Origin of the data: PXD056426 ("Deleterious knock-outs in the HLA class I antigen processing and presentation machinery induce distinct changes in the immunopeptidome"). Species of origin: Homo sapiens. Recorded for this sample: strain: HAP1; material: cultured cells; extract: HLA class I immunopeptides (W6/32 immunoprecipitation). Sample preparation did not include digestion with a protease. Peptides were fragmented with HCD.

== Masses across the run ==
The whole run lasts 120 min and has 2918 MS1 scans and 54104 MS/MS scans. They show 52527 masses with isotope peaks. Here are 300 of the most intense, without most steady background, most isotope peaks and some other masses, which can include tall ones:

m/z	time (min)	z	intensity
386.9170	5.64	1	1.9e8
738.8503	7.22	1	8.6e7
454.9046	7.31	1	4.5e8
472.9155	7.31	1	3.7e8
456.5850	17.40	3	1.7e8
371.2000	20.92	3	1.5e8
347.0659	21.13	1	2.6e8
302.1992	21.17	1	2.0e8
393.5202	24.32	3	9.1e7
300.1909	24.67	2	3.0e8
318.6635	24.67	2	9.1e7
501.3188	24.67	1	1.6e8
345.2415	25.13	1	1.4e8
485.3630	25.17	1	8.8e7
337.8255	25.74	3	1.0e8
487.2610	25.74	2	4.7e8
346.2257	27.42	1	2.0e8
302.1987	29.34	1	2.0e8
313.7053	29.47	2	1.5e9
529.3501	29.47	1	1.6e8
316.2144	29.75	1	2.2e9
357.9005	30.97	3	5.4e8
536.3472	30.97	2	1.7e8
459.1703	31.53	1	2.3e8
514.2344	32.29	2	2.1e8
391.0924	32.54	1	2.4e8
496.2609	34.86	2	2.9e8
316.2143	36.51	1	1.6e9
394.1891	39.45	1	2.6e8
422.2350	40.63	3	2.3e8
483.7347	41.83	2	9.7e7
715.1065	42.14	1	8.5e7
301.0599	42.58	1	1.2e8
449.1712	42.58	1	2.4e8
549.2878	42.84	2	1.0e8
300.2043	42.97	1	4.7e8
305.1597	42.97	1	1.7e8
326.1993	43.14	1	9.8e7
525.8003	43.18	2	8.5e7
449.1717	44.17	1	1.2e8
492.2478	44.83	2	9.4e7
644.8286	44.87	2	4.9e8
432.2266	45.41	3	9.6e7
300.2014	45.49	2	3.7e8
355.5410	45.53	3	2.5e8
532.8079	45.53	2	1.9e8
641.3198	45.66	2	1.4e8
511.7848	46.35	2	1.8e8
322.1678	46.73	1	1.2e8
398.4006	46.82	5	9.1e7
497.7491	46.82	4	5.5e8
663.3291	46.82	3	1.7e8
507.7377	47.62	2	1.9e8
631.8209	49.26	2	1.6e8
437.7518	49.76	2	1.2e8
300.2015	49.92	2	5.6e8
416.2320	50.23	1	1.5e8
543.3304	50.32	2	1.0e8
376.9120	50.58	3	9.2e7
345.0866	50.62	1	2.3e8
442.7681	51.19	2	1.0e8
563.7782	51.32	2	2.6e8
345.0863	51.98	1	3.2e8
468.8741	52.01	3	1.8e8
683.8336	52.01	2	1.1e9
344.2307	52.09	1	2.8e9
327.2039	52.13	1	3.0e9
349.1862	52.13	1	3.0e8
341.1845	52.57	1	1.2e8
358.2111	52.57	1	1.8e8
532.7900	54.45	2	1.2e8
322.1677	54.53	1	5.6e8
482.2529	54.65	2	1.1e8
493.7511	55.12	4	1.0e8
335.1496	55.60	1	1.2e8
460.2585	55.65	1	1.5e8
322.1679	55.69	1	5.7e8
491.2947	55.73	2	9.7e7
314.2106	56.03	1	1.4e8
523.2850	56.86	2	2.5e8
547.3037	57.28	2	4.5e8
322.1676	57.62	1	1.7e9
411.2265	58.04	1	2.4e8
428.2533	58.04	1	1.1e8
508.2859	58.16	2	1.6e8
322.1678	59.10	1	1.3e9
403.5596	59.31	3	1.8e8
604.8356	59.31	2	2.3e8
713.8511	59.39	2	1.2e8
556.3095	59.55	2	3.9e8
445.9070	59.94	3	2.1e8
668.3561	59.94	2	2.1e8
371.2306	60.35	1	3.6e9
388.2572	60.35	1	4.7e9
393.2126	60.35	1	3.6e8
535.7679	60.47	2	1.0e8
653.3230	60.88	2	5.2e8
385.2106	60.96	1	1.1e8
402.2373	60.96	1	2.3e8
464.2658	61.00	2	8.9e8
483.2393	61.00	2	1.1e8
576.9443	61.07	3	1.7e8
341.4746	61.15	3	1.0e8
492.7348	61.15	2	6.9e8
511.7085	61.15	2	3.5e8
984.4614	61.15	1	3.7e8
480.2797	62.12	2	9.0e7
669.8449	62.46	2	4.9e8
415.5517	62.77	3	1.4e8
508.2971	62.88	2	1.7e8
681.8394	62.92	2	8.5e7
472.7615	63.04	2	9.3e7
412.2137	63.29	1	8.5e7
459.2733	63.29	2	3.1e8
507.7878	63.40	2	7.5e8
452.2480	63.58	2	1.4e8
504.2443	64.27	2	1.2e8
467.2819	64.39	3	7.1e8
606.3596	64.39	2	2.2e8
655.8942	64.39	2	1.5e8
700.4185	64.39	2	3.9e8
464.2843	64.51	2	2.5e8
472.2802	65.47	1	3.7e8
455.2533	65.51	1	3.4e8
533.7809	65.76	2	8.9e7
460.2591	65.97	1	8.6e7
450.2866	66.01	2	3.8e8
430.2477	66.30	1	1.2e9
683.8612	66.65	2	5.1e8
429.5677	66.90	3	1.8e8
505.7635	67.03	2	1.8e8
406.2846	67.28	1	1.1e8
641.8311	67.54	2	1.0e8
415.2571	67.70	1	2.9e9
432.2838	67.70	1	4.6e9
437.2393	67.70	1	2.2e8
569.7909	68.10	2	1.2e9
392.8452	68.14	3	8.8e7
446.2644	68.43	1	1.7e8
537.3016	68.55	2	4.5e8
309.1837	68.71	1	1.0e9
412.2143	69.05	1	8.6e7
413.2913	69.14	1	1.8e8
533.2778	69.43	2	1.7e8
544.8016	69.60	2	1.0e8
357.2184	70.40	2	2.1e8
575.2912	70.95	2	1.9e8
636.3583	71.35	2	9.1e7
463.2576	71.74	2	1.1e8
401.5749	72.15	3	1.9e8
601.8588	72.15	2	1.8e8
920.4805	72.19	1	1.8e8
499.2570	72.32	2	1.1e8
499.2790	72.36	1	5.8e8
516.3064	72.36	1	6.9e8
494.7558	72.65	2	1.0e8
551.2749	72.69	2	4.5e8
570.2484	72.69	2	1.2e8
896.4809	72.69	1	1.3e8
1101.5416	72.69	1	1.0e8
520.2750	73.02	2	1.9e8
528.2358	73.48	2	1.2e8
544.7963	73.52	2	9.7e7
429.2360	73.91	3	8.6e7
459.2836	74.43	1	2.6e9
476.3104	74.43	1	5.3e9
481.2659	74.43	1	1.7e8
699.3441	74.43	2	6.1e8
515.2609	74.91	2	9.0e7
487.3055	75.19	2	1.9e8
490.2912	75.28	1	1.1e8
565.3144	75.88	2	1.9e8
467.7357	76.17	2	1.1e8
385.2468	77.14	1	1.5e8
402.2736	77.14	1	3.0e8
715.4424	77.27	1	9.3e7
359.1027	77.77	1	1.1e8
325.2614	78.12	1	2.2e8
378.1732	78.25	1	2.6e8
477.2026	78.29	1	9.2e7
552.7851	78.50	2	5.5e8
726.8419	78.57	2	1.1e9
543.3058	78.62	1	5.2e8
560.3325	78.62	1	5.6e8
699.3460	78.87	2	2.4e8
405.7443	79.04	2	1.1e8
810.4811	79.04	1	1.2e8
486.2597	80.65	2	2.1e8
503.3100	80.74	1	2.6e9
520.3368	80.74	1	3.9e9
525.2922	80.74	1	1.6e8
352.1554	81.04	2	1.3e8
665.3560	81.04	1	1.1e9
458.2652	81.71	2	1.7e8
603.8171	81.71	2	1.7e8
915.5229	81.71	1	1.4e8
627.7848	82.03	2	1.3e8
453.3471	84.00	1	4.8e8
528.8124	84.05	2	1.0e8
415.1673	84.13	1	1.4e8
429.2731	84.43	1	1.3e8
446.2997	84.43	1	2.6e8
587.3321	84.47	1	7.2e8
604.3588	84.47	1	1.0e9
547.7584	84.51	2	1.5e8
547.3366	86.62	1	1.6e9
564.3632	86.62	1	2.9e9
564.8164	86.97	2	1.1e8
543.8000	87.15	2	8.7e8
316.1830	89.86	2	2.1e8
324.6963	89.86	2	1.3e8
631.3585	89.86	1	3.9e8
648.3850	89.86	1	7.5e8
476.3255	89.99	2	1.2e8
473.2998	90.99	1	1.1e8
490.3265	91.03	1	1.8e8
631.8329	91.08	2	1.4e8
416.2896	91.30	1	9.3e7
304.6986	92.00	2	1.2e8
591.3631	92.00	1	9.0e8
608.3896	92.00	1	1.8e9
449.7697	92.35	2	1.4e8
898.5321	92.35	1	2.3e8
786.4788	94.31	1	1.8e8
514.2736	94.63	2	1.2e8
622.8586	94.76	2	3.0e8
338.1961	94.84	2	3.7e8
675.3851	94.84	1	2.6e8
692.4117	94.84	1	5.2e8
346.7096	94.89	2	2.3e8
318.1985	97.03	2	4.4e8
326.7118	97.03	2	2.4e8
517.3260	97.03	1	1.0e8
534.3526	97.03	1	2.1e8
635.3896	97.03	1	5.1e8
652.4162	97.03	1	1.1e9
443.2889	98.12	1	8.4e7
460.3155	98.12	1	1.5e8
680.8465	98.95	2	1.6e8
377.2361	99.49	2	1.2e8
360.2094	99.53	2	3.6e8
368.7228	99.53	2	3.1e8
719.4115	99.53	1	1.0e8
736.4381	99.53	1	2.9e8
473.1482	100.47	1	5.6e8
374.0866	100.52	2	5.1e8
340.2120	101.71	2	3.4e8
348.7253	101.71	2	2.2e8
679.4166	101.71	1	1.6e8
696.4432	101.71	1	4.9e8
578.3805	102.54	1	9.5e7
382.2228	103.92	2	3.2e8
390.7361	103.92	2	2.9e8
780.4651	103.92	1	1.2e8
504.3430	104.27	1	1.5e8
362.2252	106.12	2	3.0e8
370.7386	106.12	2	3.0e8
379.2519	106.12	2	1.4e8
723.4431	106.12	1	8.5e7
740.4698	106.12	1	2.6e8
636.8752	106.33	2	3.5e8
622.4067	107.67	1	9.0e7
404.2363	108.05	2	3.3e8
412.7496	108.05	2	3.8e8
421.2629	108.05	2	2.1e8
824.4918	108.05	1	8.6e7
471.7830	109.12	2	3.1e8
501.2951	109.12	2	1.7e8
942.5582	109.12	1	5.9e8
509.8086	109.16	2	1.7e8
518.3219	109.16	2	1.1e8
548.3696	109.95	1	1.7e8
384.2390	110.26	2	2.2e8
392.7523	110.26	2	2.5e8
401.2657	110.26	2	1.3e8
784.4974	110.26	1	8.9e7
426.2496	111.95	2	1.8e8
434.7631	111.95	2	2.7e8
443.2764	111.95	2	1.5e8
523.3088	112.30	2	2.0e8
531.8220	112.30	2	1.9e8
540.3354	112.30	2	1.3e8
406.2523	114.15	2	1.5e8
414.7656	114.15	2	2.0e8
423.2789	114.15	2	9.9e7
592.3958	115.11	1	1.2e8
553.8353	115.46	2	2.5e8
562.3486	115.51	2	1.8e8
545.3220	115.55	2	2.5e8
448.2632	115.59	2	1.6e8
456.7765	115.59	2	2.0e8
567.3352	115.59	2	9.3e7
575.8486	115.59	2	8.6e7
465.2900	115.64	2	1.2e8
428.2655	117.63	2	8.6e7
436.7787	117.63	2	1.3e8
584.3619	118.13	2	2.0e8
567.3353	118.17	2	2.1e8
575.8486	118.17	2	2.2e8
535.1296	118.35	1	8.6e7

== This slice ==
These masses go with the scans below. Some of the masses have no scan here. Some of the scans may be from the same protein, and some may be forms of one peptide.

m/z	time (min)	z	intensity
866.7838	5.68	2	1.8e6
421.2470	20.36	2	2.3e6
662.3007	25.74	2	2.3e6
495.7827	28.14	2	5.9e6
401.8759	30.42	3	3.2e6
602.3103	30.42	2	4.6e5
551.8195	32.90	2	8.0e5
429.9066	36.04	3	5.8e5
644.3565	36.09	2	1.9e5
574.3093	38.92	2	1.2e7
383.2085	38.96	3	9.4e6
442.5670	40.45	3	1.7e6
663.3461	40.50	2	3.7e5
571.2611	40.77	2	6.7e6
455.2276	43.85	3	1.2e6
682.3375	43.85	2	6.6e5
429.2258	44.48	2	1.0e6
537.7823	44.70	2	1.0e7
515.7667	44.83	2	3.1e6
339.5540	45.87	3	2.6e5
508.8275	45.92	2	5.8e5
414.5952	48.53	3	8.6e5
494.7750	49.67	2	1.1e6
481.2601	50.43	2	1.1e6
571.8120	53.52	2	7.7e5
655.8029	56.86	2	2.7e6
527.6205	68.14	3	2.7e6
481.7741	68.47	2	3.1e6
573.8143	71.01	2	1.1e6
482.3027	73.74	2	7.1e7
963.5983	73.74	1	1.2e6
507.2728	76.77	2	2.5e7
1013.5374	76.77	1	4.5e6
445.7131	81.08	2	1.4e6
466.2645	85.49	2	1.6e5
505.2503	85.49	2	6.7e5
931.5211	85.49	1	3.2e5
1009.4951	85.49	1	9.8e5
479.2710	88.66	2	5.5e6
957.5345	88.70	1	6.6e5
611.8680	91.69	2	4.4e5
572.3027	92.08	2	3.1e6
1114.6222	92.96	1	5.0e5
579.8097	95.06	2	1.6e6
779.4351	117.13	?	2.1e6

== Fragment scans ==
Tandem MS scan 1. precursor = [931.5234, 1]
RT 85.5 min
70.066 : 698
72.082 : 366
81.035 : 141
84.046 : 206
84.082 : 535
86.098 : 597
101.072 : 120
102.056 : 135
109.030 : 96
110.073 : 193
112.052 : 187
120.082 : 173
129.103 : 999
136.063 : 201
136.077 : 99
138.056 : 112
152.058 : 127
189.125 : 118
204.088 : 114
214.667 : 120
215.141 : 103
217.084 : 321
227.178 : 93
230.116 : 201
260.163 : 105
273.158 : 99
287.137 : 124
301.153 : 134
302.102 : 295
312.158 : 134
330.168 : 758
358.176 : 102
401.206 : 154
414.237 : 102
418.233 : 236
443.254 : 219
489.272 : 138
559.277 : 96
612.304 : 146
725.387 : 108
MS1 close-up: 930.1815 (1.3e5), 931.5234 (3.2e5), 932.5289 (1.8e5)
Ions assigned:
* 189.125 = y2
* 260.163 = y3
* 418.233 = y5
* 489.272 = y6
* 217.084 = b2
* 330.168 = b3
* 443.254 = b4
* 725.387 = b8-H2O
* 230.116 = ATG internal
* 287.137 = TGAG internal
* 301.153 = ATGA internal
* 84.046 = immonium E-H2O
* 86.098 = immonium L/I
* 102.056 = immonium E
Assignment: SELLATGAGL, fairly confident, 85%; or DTILAQTLG, doubtful, 15%
The fragments do not clearly separate these candidates.
From: Suppressor of SWI4 1 homolog (PPAN, Q9NQ55)

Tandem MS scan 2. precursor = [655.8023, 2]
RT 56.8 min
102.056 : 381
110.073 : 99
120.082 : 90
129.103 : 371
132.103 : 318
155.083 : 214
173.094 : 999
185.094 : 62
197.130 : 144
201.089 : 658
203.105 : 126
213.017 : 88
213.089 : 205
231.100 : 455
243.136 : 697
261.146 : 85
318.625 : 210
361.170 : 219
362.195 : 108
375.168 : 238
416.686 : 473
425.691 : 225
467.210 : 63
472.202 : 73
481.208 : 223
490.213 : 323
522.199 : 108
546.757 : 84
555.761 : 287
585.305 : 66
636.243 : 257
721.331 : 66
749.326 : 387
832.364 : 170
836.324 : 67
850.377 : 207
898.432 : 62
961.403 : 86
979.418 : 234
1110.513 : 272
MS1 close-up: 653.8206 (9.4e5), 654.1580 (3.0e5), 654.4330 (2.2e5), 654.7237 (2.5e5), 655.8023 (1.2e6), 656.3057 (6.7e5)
Ions assigned:
* 132.103 = y1
* 261.146 = y2
* 362.195 = y3
* 898.432 = y8
* 1110.513 = y10
* 555.761 = y10 2+
* 201.089 = b2
* 836.324 = b8
* 243.136 = y2-H2O
* 546.757 = y10-H2O 2+
* 173.094 = a2
* 522.199 = PDGDH internal
* 636.243 = PDGDHN internal
* 102.056 = immonium E
* 110.073 = immonium H
Assignment: AEPDGDHNITEL, confident, 99%
From: Suppressor of SWI4 1 homolog (PPAN, Q9NQ55)

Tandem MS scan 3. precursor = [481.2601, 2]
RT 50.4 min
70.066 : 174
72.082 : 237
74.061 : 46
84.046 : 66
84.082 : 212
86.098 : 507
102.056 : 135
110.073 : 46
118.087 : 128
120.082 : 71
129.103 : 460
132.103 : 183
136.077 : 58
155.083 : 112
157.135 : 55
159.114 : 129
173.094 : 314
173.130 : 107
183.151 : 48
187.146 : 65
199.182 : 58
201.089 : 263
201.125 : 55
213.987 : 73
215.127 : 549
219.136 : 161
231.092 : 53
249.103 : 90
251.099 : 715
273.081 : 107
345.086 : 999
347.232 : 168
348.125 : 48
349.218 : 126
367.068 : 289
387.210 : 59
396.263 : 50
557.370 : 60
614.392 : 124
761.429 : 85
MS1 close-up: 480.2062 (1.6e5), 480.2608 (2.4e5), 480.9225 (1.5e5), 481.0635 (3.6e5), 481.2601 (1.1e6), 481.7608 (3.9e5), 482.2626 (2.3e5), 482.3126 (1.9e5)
Ions assigned:
* 132.103 = y1
* 219.136 = y2
* 347.232 = y3
* 557.370 = y5
* 614.392 = y6
* 761.429 = y7
* 201.089 = b2
* 348.125 = b3
* 201.125 = y2-H2O
* 173.094 = a2
* 396.263 = GPIK internal
* 70.066 = immonium P
* 84.046 = immonium E-H2O
* 84.082 = immonium K-NH3
* 86.098 = immonium L/I
* 102.056 = immonium E
Assignment: AEM(+15.99)GPIKSL, confident, 99%
From: Sodium channel protein type 5 subunit alpha (SCN5A, Q14524)

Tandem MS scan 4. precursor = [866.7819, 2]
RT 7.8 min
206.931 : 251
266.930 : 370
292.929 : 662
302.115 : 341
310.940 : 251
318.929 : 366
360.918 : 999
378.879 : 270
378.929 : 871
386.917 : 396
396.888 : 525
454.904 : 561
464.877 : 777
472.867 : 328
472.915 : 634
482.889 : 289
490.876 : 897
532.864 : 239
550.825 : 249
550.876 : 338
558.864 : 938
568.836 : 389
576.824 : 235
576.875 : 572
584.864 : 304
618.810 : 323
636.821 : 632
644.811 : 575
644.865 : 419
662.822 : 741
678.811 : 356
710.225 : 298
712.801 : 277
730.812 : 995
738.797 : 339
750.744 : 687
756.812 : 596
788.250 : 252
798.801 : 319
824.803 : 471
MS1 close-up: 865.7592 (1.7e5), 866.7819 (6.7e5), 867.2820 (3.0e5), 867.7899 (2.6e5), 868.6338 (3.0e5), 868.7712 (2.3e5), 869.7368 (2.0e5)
Ions assigned: nothing assigned
Assignment: unassigned

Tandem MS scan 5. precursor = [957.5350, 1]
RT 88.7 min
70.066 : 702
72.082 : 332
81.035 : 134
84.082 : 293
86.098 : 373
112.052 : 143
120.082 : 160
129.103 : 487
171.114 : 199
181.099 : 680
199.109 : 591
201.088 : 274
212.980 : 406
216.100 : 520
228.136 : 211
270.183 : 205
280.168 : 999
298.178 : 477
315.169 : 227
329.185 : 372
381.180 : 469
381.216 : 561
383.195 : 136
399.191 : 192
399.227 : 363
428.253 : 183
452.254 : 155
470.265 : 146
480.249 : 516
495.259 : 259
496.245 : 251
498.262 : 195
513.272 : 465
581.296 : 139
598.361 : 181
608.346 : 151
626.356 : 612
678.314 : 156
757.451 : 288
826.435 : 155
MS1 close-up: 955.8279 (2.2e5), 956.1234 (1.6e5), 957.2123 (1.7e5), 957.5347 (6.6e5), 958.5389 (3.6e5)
Ions assigned:
* 757.451 = y7
* 201.088 = b2
* 399.191 = b4
* 498.262 = b5
* 826.435 = b8
* 381.180 = b4-H2O
* 480.249 = b5-H2O
* 581.296 = b6-H2O
* 470.265 = a5
* 280.168 = PTV-H2O internal
* 298.178 = PTV internal
* 315.169 = VTN internal
* 329.185 = TNI internal
* 399.227 = PTVT internal
* 428.253 = VTNI internal
* 513.272 = PTVTN internal
* 626.356 = PTVTNI internal
* 70.066 = immonium P
* 72.082 = immonium V
* 86.098 = immonium L/I
Assignment: AEPTVTNIL, confident, 99%
From: Mediator of RNA polymerase II transcription subunit 24 (MED24, O75448)

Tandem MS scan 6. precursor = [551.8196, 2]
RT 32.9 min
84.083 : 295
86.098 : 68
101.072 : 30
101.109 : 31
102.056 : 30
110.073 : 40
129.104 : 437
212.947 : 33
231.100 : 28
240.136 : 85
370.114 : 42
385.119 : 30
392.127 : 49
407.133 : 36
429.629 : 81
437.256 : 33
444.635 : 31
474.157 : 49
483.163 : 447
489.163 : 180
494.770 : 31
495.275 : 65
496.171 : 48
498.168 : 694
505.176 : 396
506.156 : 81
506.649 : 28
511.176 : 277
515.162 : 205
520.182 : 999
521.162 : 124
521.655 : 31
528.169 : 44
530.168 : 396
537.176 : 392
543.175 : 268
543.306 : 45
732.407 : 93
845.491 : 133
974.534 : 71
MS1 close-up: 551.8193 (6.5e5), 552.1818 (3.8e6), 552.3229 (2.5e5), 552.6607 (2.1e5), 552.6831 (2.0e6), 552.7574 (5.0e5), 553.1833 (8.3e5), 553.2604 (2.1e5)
Ions assigned:
* 732.407 = y7
* 845.491 = y8
* 974.534 = y9
* 240.136 = b2-H2O
* 101.109 = a1
* 543.306 = prec-NH3 2+
* 84.083 = immonium K-NH3
* 86.098 = immonium L/I
* 101.072 = immonium Q
* 102.056 = immonium E
Assignment: KELGQTGTRL, fairly confident, 90%
From: Lipid droplet-regulating VLDL assembly factor AUP1 (AUP1, Q9Y679)

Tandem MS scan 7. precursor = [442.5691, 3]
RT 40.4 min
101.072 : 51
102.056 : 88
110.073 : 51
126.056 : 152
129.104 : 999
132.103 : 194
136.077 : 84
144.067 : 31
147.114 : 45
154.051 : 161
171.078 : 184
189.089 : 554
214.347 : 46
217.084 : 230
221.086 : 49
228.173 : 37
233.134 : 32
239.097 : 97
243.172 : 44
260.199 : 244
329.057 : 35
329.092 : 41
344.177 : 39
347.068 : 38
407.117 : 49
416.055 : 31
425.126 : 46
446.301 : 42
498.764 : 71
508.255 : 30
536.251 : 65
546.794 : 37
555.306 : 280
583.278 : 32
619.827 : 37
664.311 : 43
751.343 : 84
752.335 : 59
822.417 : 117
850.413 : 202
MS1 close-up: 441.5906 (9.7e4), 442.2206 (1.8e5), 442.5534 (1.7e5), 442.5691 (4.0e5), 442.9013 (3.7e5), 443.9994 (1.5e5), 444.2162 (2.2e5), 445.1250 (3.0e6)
Ions assigned:
* 132.103 = y1
* 260.199 = y2
* 446.301 = y4
* 555.306 = y9 2+
* 619.827 = y10 2+
* 217.084 = b2
* 536.251 = b4
* 243.172 = y2-NH3
* 546.794 = y9-NH3 2+
* 189.089 = a2
* 508.255 = a4
* 101.072 = immonium Q
* 102.056 = immonium E
* 136.077 = immonium Y
Assignment: SEYRSEQSVKL, fairly confident, 90%
From: Protein zer-1 homolog (ZER1, Q7Z7L7)

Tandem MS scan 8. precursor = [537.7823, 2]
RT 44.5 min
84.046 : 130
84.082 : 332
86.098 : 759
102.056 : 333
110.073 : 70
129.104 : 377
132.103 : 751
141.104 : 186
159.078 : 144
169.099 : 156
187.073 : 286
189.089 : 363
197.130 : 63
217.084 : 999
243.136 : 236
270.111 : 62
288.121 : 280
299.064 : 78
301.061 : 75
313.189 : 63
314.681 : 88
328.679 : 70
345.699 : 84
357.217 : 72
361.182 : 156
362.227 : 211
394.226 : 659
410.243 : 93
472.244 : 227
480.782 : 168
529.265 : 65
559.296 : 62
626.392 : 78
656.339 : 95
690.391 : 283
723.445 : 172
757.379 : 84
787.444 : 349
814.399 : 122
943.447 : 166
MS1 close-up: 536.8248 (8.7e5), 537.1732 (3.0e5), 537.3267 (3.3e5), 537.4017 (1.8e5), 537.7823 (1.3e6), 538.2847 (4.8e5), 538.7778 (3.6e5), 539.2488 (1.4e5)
Ions assigned:
* 132.103 = y1
* 690.391 = y6
* 345.699 = y6 2+
* 787.444 = y7
* 394.226 = y7 2+
* 217.084 = b2
* 288.121 = b3
* 626.392 = y6-CH4SO
* 723.445 = y7-CH4SO
* 362.227 = y7-CH4SO 2+
* 270.111 = b3-H2O
* 189.089 = a2
* 529.265 = prec-NH3 2+
* 141.104 = AP-CO internal
* 169.099 = AP internal
* 313.189 = PSK internal
* 410.243 = PPSK internal
* 559.296 = PSKM(+15.99)V internal
* 84.046 = immonium E-H2O
* 84.082 = immonium K-NH3
* 86.098 = immonium L/I
* 102.056 = immonium E
Assignment: SEAPPSKM(+15.99)VL, fairly confident, 90%
From: GON-4-like protein (GON4L, Q3T8J9) (or a close relative)

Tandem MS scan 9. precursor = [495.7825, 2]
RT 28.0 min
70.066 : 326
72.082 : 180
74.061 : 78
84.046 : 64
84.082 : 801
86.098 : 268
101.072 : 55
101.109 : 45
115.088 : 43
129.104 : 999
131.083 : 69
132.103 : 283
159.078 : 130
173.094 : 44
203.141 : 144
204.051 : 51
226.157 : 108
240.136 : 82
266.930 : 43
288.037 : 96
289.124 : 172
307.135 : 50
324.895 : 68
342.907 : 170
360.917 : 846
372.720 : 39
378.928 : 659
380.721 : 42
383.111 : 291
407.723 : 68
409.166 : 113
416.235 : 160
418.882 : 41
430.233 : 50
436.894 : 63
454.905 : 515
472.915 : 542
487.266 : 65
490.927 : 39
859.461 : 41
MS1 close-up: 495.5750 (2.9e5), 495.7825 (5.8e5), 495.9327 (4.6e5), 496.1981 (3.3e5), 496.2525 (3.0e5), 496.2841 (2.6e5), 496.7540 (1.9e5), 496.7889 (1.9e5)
Ions assigned:
* 132.103 = y1
* 203.141 = y2
* 859.461 = b8
* 430.233 = b8 2+
* 240.136 = b2-H2O
* 101.109 = a1
* 487.266 = prec-NH3 2+
* 72.082 = immonium V
* 74.061 = immonium T
* 84.046 = immonium E-H2O
* 84.082 = immonium K-NH3
* 86.098 = immonium L/I
Assignment: KETKDVSAL, leaning, 75%; or KEAASLTSLA, doubtful, 5%; or KTLETQSAL, doubtful, 5%
The fragments do not clearly separate these candidates.
From: RNA-binding protein PNO1 (PNO1, Q9NRX1), if the peptide is right

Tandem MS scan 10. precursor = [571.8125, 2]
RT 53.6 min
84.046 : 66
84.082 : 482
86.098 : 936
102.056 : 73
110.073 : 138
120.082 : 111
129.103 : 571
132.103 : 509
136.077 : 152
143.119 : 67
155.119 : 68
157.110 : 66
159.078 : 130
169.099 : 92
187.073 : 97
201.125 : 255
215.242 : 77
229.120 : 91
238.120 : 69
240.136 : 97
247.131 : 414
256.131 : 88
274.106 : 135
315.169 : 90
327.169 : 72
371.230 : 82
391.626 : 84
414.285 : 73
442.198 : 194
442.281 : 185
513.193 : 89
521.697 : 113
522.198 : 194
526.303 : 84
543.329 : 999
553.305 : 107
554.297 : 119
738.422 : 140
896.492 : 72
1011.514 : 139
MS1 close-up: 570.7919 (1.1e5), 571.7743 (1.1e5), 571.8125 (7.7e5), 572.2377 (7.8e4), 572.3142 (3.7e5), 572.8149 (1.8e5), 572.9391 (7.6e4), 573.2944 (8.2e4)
Ions assigned:
* 132.103 = y1
* 247.131 = y2
* 371.230 = b3
* 738.422 = b7
* 896.492 = b9
* 1011.514 = b10
* 229.120 = y2-H2O
* 240.136 = b2-H2O
* 553.305 = b5-NH3
* 238.120 = PAS-H2O internal
* 256.131 = PAS internal
* 274.106 = SAD internal
* 327.169 = APAS internal
* 442.198 = PASAD internal
* 84.046 = immonium E-H2O
* 84.082 = immonium K-NH3
* 86.098 = immonium L/I
* 102.056 = immonium E
Assignment: KEIQAPASADI, fairly confident, 90%
From: U3 small nucleolar RNA-interacting protein 2 (RRP9, O43818)

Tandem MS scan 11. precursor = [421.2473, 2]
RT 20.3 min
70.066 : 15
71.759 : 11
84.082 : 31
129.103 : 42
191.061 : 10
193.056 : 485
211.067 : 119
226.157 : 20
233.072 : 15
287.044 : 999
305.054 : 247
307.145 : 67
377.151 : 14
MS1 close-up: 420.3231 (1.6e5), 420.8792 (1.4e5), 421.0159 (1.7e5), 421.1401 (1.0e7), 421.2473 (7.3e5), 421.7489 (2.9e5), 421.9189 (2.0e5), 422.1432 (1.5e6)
Ions assigned:
* 70.066 = immonium P
* 84.082 = immonium K-NH3
Assignment: KEGPSPKV, tentative, 60%
From: Stearoyl-CoA desaturase (SCD, O00767), if the peptide is right

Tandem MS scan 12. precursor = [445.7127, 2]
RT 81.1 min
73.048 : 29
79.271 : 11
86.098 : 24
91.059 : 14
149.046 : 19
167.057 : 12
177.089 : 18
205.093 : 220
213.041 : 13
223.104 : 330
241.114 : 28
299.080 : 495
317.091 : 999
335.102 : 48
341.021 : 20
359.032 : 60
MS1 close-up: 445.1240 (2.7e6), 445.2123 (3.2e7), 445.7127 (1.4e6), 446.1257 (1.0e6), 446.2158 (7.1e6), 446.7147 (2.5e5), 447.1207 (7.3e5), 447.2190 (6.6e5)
Ions assigned: nothing assigned
Assignment: none found

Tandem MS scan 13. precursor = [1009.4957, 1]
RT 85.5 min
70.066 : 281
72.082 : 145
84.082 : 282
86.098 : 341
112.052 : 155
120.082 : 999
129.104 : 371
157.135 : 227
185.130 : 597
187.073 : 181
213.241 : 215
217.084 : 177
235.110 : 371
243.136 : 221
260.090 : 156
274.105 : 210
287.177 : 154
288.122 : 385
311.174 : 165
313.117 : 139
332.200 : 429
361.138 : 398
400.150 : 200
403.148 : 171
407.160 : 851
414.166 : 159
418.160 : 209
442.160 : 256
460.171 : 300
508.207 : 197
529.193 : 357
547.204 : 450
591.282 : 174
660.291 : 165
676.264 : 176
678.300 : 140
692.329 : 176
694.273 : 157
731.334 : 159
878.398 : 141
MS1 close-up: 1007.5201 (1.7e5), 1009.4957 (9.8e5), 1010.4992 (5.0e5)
Ions assigned:
* 678.300 = y7
* 185.130 = b2
* 332.200 = b3
* 591.282 = b6
* 692.329 = b7
* 878.398 = b9
* 243.136 = y2-H2O
* 660.291 = y7-H2O
* 157.135 = a2
* 260.090 = SGD internal
* 274.105 = GDT internal
* 288.122 = TGE internal
* 361.138 = SGDT internal
* 403.148 = DTGE internal
* 407.160 = FSGD internal
* 86.098 = immonium L/I
* 120.082 = immonium F
Assignment: ALFSGDTGEI, confident, 99%
From: RuvB-like 2 (RUVBL2, Q9Y230)

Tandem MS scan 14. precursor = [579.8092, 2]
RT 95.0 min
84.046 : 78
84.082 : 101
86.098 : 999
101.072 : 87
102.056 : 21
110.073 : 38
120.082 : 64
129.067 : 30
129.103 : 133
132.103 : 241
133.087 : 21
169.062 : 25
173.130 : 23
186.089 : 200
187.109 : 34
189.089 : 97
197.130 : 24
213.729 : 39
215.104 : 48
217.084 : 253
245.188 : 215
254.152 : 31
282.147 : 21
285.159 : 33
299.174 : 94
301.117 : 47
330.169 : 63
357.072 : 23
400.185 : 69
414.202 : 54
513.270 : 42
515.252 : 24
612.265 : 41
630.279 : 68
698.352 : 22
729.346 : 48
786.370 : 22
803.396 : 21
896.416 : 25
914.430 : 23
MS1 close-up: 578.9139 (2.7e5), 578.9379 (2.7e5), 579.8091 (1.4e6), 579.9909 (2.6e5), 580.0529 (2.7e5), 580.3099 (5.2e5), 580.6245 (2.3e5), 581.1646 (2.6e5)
Ions assigned:
* 132.103 = y1
* 245.188 = y2
* 217.084 = b2
* 330.169 = b3
* 515.252 = b5
* 630.279 = b6
* 729.346 = b7
* 786.370 = b8
* 914.430 = b9
* 612.265 = b6-H2O
* 896.416 = b9-H2O
* 189.089 = a2
* 186.089 = GQ internal
* 187.109 = DV-CO internal
* 215.104 = DV internal
* 285.159 = VGQ internal
* 299.174 = IGQ internal
* 301.117 = GQD internal
* 400.185 = GQDV internal
* 414.202 = IGQD internal
* 84.046 = immonium E-H2O
* 86.098 = immonium L/I
* 101.072 = immonium Q
* 102.056 = immonium E
Assignment: SEIGQDVGQLL, confident, 99%
From: Utrophin (UTRN, P46939)

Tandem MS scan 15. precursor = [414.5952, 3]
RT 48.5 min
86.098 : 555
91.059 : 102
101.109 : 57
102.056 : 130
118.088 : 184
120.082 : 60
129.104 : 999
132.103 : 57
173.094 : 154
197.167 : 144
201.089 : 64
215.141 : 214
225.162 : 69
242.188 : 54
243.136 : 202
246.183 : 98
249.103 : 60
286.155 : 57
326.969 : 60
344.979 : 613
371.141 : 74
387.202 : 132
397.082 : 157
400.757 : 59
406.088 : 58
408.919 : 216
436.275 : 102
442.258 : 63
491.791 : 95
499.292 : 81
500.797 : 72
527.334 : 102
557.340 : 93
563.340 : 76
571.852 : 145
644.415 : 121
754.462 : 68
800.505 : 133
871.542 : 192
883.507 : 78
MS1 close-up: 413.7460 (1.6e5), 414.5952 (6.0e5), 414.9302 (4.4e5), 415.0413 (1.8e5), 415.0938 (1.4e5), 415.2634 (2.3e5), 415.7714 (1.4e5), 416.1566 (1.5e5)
Ions assigned:
* 118.088 = y1
* 246.183 = y2
* 644.415 = y5
* 800.505 = y7
* 400.757 = y7 2+
* 871.542 = y8
* 436.275 = y8 2+
* 500.797 = y9 2+
* 557.340 = y10 2+
* 242.188 = b2
* 499.292 = b5
* 883.507 = b8
* 491.791 = y9-H2O 2+
* 225.162 = b2-NH3
* 101.109 = a1
* 408.919 = prec-NH3 3+
* 527.334 = ERIK internal
* 86.098 = immonium L/I
* 102.056 = immonium E
Assignment: KLEAGVERIKV, confident, 99%
From: Guanine nucleotide-binding protein G(I)/G(S)/G(O) subunit gamma-10 (GNG10, P50151)

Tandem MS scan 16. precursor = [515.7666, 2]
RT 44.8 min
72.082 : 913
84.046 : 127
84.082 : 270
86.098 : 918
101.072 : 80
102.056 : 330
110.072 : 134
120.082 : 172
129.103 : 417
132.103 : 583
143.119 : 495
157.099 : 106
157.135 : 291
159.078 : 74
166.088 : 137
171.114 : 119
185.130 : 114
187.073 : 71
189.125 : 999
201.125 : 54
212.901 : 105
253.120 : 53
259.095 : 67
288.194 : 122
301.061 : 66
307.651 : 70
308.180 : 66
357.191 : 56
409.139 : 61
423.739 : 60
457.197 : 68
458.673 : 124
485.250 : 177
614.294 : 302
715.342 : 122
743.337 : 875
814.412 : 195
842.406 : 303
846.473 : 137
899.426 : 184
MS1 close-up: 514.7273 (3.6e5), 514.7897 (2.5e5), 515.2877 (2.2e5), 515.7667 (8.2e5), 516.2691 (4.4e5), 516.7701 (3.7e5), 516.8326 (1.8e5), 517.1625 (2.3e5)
Ions assigned:
* 132.103 = y1
* 189.125 = y2
* 288.194 = y3
* 357.191 = b3
* 485.250 = b4
* 614.294 = b5
* 307.651 = b5 2+
* 743.337 = b6
* 842.406 = b7
* 899.426 = b8
* 171.114 = y2-H2O
* 715.342 = a6
* 814.412 = a7
* 129.103 = VG-CO internal
* 157.099 = VG internal
* 259.095 = EE internal
* 72.082 = immonium V
* 84.046 = immonium E-H2O
* 86.098 = immonium L/I
* 101.072 = immonium Q
* 102.056 = immonium E
Assignment: REAQEEVGL, confident, 99%
From: Peroxisomal coenzyme A diphosphatase NUDT7 (NUDT7, P0C024)

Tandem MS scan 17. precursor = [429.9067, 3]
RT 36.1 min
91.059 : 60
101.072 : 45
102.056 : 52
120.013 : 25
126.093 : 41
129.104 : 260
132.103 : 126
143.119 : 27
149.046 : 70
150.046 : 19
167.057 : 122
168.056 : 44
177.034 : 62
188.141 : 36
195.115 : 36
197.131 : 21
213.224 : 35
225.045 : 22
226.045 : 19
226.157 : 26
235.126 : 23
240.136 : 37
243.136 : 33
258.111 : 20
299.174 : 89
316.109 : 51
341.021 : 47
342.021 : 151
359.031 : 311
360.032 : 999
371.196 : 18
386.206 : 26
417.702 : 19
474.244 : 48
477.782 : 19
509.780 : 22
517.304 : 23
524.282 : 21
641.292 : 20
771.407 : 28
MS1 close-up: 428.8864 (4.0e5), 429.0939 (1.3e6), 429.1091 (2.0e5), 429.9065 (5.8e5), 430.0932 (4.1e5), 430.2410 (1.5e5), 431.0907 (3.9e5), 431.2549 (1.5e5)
Ions assigned:
* 132.103 = y1
* 517.304 = y4
* 386.206 = b3
* 771.407 = b7
* 243.136 = y2-H2O
* 371.196 = y3-H2O
* 240.136 = b2-H2O
* 235.126 = b4-H2O 2+
* 641.292 = b6-NH3
* 101.072 = immonium Q
* 102.056 = immonium E
Assignment: KEQTGNLKQEL, fairly confident, 90%
From: ATP-dependent RNA helicase DDX24 (DDX24, Q9GZR7)

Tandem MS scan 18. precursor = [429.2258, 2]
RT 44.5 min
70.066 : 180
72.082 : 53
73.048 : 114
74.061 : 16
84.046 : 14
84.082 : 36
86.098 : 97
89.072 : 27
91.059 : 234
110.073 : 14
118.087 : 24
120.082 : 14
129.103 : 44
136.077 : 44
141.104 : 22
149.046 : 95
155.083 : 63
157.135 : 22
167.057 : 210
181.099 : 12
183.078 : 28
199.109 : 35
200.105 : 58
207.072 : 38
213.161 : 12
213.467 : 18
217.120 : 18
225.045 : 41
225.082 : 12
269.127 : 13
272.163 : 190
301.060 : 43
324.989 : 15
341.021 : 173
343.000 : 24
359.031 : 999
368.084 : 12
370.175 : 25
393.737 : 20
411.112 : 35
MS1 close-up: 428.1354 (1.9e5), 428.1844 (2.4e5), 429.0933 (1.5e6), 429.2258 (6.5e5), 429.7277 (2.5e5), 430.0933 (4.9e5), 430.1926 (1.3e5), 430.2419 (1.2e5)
Ions assigned:
* 118.087 = y1
* 272.163 = y3
* 200.105 = b2
* 183.078 = b2-NH3
* 269.127 = b3-H2O
* 370.175 = b4-H2O
* 70.066 = immonium P
* 72.082 = immonium V
* 74.061 = immonium T
* 84.046 = immonium Q-NH3
Assignment: AQSTPTPGV, fairly confident, 90%
From: Protein PRRC2A (PRRC2A, P48634)

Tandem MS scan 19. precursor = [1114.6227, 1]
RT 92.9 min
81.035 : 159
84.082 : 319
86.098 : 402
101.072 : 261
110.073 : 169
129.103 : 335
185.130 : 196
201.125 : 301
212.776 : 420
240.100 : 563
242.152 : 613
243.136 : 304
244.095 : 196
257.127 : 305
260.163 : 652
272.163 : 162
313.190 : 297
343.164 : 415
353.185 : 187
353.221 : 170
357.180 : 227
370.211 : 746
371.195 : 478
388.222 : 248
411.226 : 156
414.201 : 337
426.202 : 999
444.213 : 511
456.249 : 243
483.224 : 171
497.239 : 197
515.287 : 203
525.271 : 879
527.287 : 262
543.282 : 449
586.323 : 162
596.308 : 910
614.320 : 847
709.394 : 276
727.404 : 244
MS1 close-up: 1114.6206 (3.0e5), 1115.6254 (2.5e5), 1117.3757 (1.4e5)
Ions assigned:
* 260.163 = y2
* 388.222 = y3
* 201.125 = b2
* 272.163 = b3
* 444.213 = b5
* 543.282 = b6
* 614.320 = b7
* 727.404 = b8
* 242.152 = y2-H2O
* 370.211 = y3-H2O
* 426.202 = b5-H2O
* 525.271 = b6-H2O
* 596.308 = b7-H2O
* 709.394 = b8-H2O
* 515.287 = a6
* 586.323 = a7
* 185.130 = LA internal
* 244.095 = AGD internal
* 257.127 = QQ internal
* 313.190 = ALQ internal
* 343.164 = AGDV internal
* 357.180 = LAGD internal
* 86.098 = immonium L/I
* 101.072 = immonium Q
Assignment: SLAGDVALQQL, confident, 99%
From: Condensin complex subunit 1 (NCAPD2, Q15021)

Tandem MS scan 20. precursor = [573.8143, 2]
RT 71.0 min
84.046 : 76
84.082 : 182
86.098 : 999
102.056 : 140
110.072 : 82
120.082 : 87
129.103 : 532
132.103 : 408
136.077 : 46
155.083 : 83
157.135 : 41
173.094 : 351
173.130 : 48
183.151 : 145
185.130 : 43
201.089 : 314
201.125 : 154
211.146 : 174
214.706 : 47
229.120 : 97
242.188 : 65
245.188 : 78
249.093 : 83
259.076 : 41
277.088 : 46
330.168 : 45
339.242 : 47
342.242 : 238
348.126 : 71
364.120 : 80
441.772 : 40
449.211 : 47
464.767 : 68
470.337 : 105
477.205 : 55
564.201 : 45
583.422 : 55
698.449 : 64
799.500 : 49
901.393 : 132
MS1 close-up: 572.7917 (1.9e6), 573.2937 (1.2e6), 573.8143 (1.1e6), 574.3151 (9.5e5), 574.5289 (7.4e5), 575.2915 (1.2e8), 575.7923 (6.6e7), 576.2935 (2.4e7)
Ions assigned:
* 132.103 = y1
* 245.188 = y2
* 342.242 = y3
* 470.337 = y4
* 583.422 = y5
* 698.449 = y6
* 799.500 = y7
* 201.089 = b2
* 348.126 = b3
* 564.201 = b5
* 464.767 = y8-H2O 2+
* 173.094 = a2
* 183.151 = PI-CO internal
* 201.125 = DI-CO internal
* 211.146 = PI internal
* 229.120 = DI internal
* 242.188 = IK internal
* 249.093 = M(+15.99)T internal
* 259.076 = EM(+15.99)-H2O internal
* 277.088 = EM(+15.99) internal
* 330.168 = TDI internal
* 339.242 = IKP internal
* 364.120 = M(+15.99)TD internal
* 477.205 = M(+15.99)TDI internal
* 84.046 = immonium E-H2O
* 84.082 = immonium K-NH3
* 86.098 = immonium L/I
* 102.056 = immonium E
Assignment: AEM(+15.99)TDIKPIL, confident, 99%
From: Presequence protease, mitochondrial (PITRM1, Q5JRX3)

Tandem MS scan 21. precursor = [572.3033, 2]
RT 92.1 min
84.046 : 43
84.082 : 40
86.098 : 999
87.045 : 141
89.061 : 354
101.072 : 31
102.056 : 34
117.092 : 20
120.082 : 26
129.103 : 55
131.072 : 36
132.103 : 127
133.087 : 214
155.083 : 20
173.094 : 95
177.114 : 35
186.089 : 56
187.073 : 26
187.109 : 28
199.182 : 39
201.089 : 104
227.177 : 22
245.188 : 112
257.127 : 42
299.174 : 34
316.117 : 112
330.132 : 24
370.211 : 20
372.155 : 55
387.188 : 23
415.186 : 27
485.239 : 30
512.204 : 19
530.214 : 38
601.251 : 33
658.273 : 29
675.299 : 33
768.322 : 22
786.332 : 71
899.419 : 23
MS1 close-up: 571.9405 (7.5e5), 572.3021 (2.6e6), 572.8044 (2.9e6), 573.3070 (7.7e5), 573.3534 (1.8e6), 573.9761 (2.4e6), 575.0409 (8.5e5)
Ions assigned:
* 132.103 = y1
* 245.188 = y2
* 201.089 = b2
* 316.117 = b3
* 415.186 = b4
* 530.214 = b5
* 601.251 = b6
* 658.273 = b7
* 786.332 = b8
* 899.419 = b9
* 227.177 = y2-H2O
* 512.204 = b5-H2O
* 768.322 = b8-H2O
* 173.094 = a2
* 387.188 = a4
* 186.089 = GQ internal
* 187.073 = DA internal
* 257.127 = AGQ internal
* 299.174 = GQI internal
* 330.132 = DVD internal
* 370.211 = AGQI internal
* 372.155 = DAGQ internal
* 84.046 = immonium E-H2O
* 86.098 = immonium L/I
* 101.072 = immonium Q
* 102.056 = immonium E
Assignment: AEDVDAGQIIL, confident, 99%
From: Trifunctional purine biosynthetic protein adenosine-3 (GART, P22102)

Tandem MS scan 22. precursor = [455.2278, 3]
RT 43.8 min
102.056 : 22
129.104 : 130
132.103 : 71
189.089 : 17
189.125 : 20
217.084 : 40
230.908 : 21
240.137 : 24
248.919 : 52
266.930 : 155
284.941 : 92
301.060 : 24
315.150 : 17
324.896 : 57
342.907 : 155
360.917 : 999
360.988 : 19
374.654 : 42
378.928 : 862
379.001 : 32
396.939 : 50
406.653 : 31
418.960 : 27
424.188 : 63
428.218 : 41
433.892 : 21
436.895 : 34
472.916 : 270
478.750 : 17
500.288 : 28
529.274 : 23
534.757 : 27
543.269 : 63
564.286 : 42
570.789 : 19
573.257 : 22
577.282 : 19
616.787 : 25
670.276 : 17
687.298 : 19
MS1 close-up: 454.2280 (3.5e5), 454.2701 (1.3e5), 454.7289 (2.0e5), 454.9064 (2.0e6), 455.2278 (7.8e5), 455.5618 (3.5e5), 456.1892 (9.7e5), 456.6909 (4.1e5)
Ions assigned:
* 132.103 = y1
* 564.286 = y4
* 573.257 = b5
* 687.298 = b6
* 478.750 = b8 2+
* 543.269 = b9 2+
* 616.787 = b10 2+
* 500.288 = y4-CH4SO
* 240.137 = b2-H2O
* 670.276 = b6-NH3
* 534.757 = b9-NH3 2+
* 433.892 = prec-CH4SO 3+
* 102.056 = immonium E
Assignment: KEAEDNIREM(+15.99)L, fairly confident, 90%
From: Prefoldin subunit 1 (PFDN1, O60925)

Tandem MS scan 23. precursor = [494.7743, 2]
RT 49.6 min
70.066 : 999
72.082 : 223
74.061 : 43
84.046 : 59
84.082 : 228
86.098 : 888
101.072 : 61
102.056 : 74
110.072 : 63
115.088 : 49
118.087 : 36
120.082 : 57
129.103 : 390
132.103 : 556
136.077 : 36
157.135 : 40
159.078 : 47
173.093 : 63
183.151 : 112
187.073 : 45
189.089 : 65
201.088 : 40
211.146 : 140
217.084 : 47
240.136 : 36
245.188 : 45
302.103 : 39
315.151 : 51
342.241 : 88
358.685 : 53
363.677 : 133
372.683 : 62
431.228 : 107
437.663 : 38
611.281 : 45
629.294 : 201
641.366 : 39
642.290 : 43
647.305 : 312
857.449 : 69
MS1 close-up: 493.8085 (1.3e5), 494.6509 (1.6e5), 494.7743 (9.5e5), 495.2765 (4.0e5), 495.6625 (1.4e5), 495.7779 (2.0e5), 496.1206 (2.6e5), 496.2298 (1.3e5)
Ions assigned:
* 132.103 = y1
* 245.188 = y2
* 342.241 = y3
* 217.084 = b2
* 647.305 = b7
* 372.683 = b8 2+
* 857.449 = b9
* 629.294 = b7-H2O
* 315.151 = b7-H2O 2+
* 363.677 = b8-H2O 2+
* 189.089 = a2
* 159.078 = AS internal
* 183.151 = PL-CO internal
* 211.146 = PL internal
* 70.066 = immonium P
* 84.046 = immonium E-H2O
* 84.082 = immonium K-NH3
* 86.098 = immonium L/I
* 102.056 = immonium E
Assignment: SEKGASSPLI, fairly confident, 90%
From: BOS complex subunit NOMO1 (NOMO1, Q15155) (or a close relative)

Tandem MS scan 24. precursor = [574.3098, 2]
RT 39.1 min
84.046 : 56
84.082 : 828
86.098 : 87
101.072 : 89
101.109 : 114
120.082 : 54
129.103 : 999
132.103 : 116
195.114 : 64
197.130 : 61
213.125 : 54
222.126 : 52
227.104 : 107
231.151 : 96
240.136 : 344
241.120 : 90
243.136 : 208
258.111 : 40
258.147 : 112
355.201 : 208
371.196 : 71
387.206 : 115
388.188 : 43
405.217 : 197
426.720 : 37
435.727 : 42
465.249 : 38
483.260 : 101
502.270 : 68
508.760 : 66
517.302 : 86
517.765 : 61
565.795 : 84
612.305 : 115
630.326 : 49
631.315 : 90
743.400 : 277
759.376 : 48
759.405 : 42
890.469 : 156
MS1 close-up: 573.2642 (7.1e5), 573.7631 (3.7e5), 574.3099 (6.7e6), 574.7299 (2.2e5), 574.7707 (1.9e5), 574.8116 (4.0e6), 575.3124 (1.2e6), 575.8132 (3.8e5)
Ions assigned:
* 132.103 = y1
* 517.302 = y4
* 743.400 = y6
* 890.469 = y7
* 258.147 = b2
* 405.217 = b3
* 502.270 = b4
* 631.315 = b5
* 759.405 = b6
* 508.760 = b8 2+
* 243.136 = y2-H2O
* 371.196 = y3-H2O
* 240.136 = b2-H2O
* 241.120 = b2-NH3
* 387.206 = b3-H2O
* 388.188 = b3-NH3
* 435.727 = b7-NH3 2+
* 101.109 = a1
* 565.795 = prec-NH3 2+
* 227.104 = PE internal
* 258.111 = QE internal
* 355.201 = PEK internal
* 483.260 = PEKQ internal
* 612.305 = PEKQE internal
* 84.046 = immonium E-H2O
* 84.082 = immonium K-NH3
* 86.098 = immonium L/I
* 101.072 = immonium Q
* 120.082 = immonium F
Assignment: KEFPEKQEL, confident, 99%
From: Protein zer-1 homolog (ZER1, Q7Z7L7)

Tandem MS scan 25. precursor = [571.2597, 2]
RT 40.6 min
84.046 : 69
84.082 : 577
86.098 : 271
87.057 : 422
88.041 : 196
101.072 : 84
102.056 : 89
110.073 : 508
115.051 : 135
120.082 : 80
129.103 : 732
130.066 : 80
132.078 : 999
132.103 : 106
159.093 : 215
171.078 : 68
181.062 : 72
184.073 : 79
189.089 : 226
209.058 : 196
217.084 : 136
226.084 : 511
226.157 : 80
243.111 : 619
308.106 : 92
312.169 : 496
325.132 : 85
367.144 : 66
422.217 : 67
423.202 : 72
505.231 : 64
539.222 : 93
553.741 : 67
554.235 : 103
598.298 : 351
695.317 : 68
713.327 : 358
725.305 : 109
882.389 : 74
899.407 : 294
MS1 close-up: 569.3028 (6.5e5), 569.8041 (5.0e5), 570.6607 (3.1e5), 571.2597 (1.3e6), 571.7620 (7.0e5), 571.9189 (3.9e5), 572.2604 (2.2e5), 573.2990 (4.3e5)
Ions assigned:
* 312.169 = y3
* 598.298 = y6
* 713.327 = y7
* 899.407 = y8
* 243.111 = b2
* 422.217 = y4-H2O
* 423.202 = y4-NH3
* 695.317 = y7-H2O
* 882.389 = y8-NH3
* 505.231 = y9-H2O 2+
* 226.084 = b2-NH3
* 87.057 = a1
* 84.046 = immonium Q-NH3
* 88.041 = immonium D
* 101.072 = immonium Q
* 110.073 = immonium H
* 159.093 = immonium W
Assignment: NQWDGTQHGV, fairly confident, 90%
From: Utrophin (UTRN, P46939)

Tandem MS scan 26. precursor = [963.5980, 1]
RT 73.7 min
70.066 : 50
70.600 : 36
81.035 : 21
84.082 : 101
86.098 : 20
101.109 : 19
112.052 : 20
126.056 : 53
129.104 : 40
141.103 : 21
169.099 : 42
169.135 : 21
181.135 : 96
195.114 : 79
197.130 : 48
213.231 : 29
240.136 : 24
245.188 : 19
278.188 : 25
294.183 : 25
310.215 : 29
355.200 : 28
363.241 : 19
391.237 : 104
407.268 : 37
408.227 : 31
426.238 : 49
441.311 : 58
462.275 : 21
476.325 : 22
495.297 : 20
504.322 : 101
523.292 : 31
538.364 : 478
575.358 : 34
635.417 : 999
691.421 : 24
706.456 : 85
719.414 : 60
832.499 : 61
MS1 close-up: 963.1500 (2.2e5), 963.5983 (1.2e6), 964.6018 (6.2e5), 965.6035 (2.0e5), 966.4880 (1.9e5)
Ions assigned:
* 245.188 = y2
* 441.311 = y4
* 538.364 = y5
* 635.417 = y6
* 706.456 = y7
* 426.238 = b4
* 523.292 = b5
* 719.414 = b7
* 832.499 = b8
* 408.227 = b4-H2O
* 101.109 = a1
* 495.297 = a5
* 691.421 = a7
* 141.103 = AP-CO internal
* 169.099 = AP internal
* 169.135 = PV-CO internal
* 195.114 = PP internal
* 197.130 = PV internal
* 294.183 = PPV internal
* 310.215 = PVL internal
* 391.237 = PPPV internal
* 407.268 = PPVL internal
* 504.322 = PPPVL internal
* 70.066 = immonium P
* 84.082 = immonium K-NH3
* 86.098 = immonium L/I
Assignment: KEAPPPVLL, confident, 99%
From: Protein PRRC2A (PRRC2A, P48634)

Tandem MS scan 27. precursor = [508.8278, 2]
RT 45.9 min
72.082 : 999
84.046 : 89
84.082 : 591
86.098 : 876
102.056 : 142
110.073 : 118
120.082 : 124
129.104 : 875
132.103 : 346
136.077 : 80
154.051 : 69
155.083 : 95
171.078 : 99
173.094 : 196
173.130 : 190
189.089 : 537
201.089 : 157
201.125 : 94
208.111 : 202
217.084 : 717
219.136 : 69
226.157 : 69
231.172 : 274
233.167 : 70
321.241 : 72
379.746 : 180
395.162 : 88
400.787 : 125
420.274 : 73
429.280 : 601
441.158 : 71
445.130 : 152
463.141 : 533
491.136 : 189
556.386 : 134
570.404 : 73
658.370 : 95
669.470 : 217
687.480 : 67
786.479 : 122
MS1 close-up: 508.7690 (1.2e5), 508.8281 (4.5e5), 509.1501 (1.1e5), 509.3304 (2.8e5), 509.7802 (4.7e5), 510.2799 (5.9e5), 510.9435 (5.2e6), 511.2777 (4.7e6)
Ions assigned:
* 132.103 = y1
* 231.172 = y2
* 687.480 = y6
* 400.787 = y7 2+
* 217.084 = b2
* 786.479 = b7
* 669.470 = y6-H2O
* 189.089 = a2
* 173.130 = TV-CO internal
* 201.125 = TV internal
* 72.082 = immonium V
* 84.046 = immonium E-H2O
* 84.082 = immonium K-NH3
* 86.098 = immonium L/I
* 102.056 = immonium E
Assignment: SEIKKTVVL, confident, 99%
From: Zinc finger CCCH domain-containing protein 11A (ZC3H11A, O75152) (or a close relative)

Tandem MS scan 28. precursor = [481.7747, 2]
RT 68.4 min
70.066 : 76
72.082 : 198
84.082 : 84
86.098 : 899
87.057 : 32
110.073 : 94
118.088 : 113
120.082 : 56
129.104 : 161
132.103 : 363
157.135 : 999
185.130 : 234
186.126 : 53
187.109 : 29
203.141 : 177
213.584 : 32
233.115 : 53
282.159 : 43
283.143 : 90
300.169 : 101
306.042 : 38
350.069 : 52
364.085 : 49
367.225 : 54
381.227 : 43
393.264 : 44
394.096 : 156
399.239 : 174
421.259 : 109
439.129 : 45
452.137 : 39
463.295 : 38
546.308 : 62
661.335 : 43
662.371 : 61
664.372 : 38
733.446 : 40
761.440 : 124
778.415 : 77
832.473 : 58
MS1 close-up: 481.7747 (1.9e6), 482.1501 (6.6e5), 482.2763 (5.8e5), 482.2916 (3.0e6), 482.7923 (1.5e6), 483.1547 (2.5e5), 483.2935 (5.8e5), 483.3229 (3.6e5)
Ions assigned:
* 118.088 = y1
* 233.115 = y2
* 664.372 = y6
* 778.415 = y7
* 185.130 = b2
* 157.135 = a2
* 186.126 = GK internal
* 300.169 = NGK internal
* 399.239 = NGKV internal
* 72.082 = immonium V
* 84.082 = immonium K-NH3
* 86.098 = immonium L/I
* 87.057 = immonium N
* 120.082 = immonium F
Assignment: AINGKVFDV, leaning, 80%
From: Membrane-associated progesterone receptor component 1 (PGRMC1, O00264), if the peptide is right

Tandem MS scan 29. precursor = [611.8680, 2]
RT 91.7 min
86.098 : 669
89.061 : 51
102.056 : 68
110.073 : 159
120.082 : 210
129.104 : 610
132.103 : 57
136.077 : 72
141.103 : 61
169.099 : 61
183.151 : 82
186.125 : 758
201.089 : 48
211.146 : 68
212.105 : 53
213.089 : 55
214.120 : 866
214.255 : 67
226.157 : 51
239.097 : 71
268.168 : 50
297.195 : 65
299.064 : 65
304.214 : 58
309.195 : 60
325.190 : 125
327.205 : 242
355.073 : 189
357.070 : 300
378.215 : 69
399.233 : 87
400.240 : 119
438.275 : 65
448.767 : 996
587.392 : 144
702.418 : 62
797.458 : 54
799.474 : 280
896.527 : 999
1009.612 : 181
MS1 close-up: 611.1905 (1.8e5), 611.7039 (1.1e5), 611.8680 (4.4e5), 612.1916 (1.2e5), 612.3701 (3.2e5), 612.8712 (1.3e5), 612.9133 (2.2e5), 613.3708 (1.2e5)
Ions assigned:
* 587.392 = y5
* 702.418 = y6
* 799.474 = y7
* 400.240 = y7 2+
* 896.527 = y8
* 448.767 = y8 2+
* 1009.612 = y9
* 214.120 = b2
* 327.205 = b3
* 309.195 = b3-H2O
* 186.125 = a2
* 183.151 = LP-CO internal
* 211.146 = LP internal
* 213.089 = PD internal
* 86.098 = immonium L/I
Assignment: NVLPPDVLTRV, confident, 99%
From: Cysteine--tRNA ligase, cytoplasmic (CARS1, P49589)

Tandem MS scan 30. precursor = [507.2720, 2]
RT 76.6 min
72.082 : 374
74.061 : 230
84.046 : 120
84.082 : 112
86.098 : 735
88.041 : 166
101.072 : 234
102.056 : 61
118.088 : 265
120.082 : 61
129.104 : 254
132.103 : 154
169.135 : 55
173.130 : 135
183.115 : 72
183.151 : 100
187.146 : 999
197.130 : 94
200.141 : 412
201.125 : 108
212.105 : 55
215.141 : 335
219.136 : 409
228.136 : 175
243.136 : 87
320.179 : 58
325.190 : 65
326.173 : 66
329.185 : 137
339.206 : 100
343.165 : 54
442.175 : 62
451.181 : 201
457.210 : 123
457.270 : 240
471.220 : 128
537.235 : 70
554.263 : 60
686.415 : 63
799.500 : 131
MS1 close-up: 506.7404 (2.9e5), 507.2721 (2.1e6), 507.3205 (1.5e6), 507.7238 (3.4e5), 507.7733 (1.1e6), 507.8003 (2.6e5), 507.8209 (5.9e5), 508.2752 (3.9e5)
Ions assigned:
* 118.088 = y1
* 219.136 = y2
* 228.136 = b2
* 343.165 = b3
* 457.210 = b4
* 554.263 = b5
* 201.125 = y2-H2O
* 329.185 = y3-H2O
* 537.235 = b5-NH3
* 200.141 = a2
* 325.190 = NPI internal
* 339.206 = PIQ internal
* 72.082 = immonium V
* 74.061 = immonium T
* 84.046 = immonium Q-NH3
* 86.098 = immonium L/I
* 88.041 = immonium D
* 101.072 = immonium Q
Assignment: NLDNPIQTV, confident, 99%
From: BOS complex subunit NOMO1 (NOMO1, Q15155) (or a close relative)

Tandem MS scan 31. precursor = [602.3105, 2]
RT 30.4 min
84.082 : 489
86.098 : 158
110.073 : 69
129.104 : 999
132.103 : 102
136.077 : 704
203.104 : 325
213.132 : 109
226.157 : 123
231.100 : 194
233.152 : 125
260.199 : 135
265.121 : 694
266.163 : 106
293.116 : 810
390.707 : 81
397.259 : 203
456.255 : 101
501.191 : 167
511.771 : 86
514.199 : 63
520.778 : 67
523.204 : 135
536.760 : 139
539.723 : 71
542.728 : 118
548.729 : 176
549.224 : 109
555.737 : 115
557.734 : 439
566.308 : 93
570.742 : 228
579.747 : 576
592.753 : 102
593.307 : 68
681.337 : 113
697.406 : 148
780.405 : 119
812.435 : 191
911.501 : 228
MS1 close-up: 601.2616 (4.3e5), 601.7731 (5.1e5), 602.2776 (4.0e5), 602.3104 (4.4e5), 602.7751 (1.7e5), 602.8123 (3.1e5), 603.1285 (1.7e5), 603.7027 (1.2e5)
Ions assigned:
* 132.103 = y1
* 260.199 = y2
* 397.259 = y3
* 697.406 = y6
* 812.435 = y7
* 911.501 = y8
* 456.255 = y8 2+
* 520.778 = y9 2+
* 293.116 = b2
* 536.760 = b9 2+
* 511.771 = y9-H2O 2+
* 265.121 = a2
* 593.307 = prec-H2O 2+
* 266.163 = HK internal
* 84.082 = immonium K-NH3
* 86.098 = immonium L/I
* 110.073 = immonium H
* 136.077 = immonium Y
Assignment: YEVDGKDHKI, confident, 99%
From: Histone acetyltransferase KAT8 (KAT8, Q9H7Z6)

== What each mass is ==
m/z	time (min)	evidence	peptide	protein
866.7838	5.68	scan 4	no label	-
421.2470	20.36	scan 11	KEGPSPKV (uncertain)	SCD, if the peptide is right
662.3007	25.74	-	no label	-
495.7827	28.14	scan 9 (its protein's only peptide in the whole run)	KETKDVSAL (uncertain)	PNO1, if the peptide is right (rests on one peptide)
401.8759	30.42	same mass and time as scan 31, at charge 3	YEVDGKDHKI	KAT8
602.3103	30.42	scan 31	YEVDGKDHKI	KAT8
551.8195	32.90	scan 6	KELGQTGTRL	AUP1
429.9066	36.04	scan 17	KEQTGNLKQEL	DDX24
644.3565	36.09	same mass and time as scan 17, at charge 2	KEQTGNLKQEL	DDX24
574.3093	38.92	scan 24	KEFPEKQEL	ZER1
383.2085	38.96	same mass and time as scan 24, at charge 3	KEFPEKQEL	ZER1
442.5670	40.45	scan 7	SEYRSEQSVKL	ZER1
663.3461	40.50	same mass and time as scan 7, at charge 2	SEYRSEQSVKL	ZER1
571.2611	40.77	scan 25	NQWDGTQHGV	UTRN
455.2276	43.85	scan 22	KEAEDNIREM(+15.99)L	PFDN1
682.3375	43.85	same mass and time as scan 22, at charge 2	KEAEDNIREM(+15.99)L	PFDN1
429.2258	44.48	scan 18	AQSTPTPGV	PRRC2A
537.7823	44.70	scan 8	SEAPPSKM(+15.99)VL	GON4L (or a close relative)
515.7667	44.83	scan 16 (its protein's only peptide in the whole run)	REAQEEVGL	NUDT7 (rests on one peptide)
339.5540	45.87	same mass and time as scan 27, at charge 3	SEIKKTVVL	ZC3H11A (or a close relative)
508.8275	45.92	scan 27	SEIKKTVVL	ZC3H11A (or a close relative)
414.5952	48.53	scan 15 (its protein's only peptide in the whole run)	KLEAGVERIKV	GNG10 (rests on one peptide)
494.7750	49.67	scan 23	SEKGASSPLI	NOMO1 (or a close relative)
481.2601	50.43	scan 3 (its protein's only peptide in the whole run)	AEM(+15.99)GPIKSL	SCN5A (rests on one peptide)
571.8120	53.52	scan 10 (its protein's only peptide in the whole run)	KEIQAPASADI	RRP9 (rests on one peptide)
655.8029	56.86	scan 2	AEPDGDHNITEL	PPAN
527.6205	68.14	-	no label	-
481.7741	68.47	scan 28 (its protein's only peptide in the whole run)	AINGKVFDV (uncertain)	PGRMC1, if the peptide is right (rests on one peptide)
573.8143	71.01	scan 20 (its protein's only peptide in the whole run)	AEM(+15.99)TDIKPIL	PITRM1 (rests on one peptide)
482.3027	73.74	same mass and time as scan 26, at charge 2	KEAPPPVLL	PRRC2A
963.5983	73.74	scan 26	KEAPPPVLL	PRRC2A
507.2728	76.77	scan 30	NLDNPIQTV	NOMO1 (or a close relative)
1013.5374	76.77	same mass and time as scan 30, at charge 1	NLDNPIQTV	NOMO1 (or a close relative)
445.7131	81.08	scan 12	no label	-
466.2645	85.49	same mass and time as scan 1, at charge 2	SELLATGAGL	PPAN
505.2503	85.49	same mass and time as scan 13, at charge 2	ALFSGDTGEI	RUVBL2
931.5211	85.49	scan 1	SELLATGAGL	PPAN
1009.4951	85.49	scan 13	ALFSGDTGEI	RUVBL2
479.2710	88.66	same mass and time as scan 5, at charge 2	AEPTVTNIL	MED24
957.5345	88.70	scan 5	AEPTVTNIL	MED24
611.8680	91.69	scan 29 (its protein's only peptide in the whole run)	NVLPPDVLTRV	CARS1 (rests on one peptide)
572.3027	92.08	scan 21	AEDVDAGQIIL	GART
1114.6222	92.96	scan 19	SLAGDVALQQL	NCAPD2
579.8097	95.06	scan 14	SEIGQDVGQLL	UTRN
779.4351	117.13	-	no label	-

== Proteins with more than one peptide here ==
- Scans 1 and 2: 2 peptides of Suppressor of SWI4 1 homolog (PPAN, Q9NQ55). These scans cover residues 228-237 and 242-253 of its 473 residues.
- Scans 7 and 24: 2 peptides of Protein zer-1 homolog (ZER1, Q7Z7L7). These scans cover residues 424-434 and 579-587 of its 766 residues.
- Scans 14 and 25: 2 peptides of Utrophin (UTRN, P46939). These scans cover residues 591-601 and 2315-2324 of its 3433 residues.
- Scans 18 and 26: 2 peptides of Protein PRRC2A (PRRC2A, P48634). These scans cover residues 555-563 and 1338-1346 of its 2157 residues.
- Scans 23 and 30: 2 peptides of BOS complex subunit NOMO1 (NOMO1, Q15155). These scans cover residues 819-828 and 1082-1090 of its 1222 residues. Each could also come from a close relative.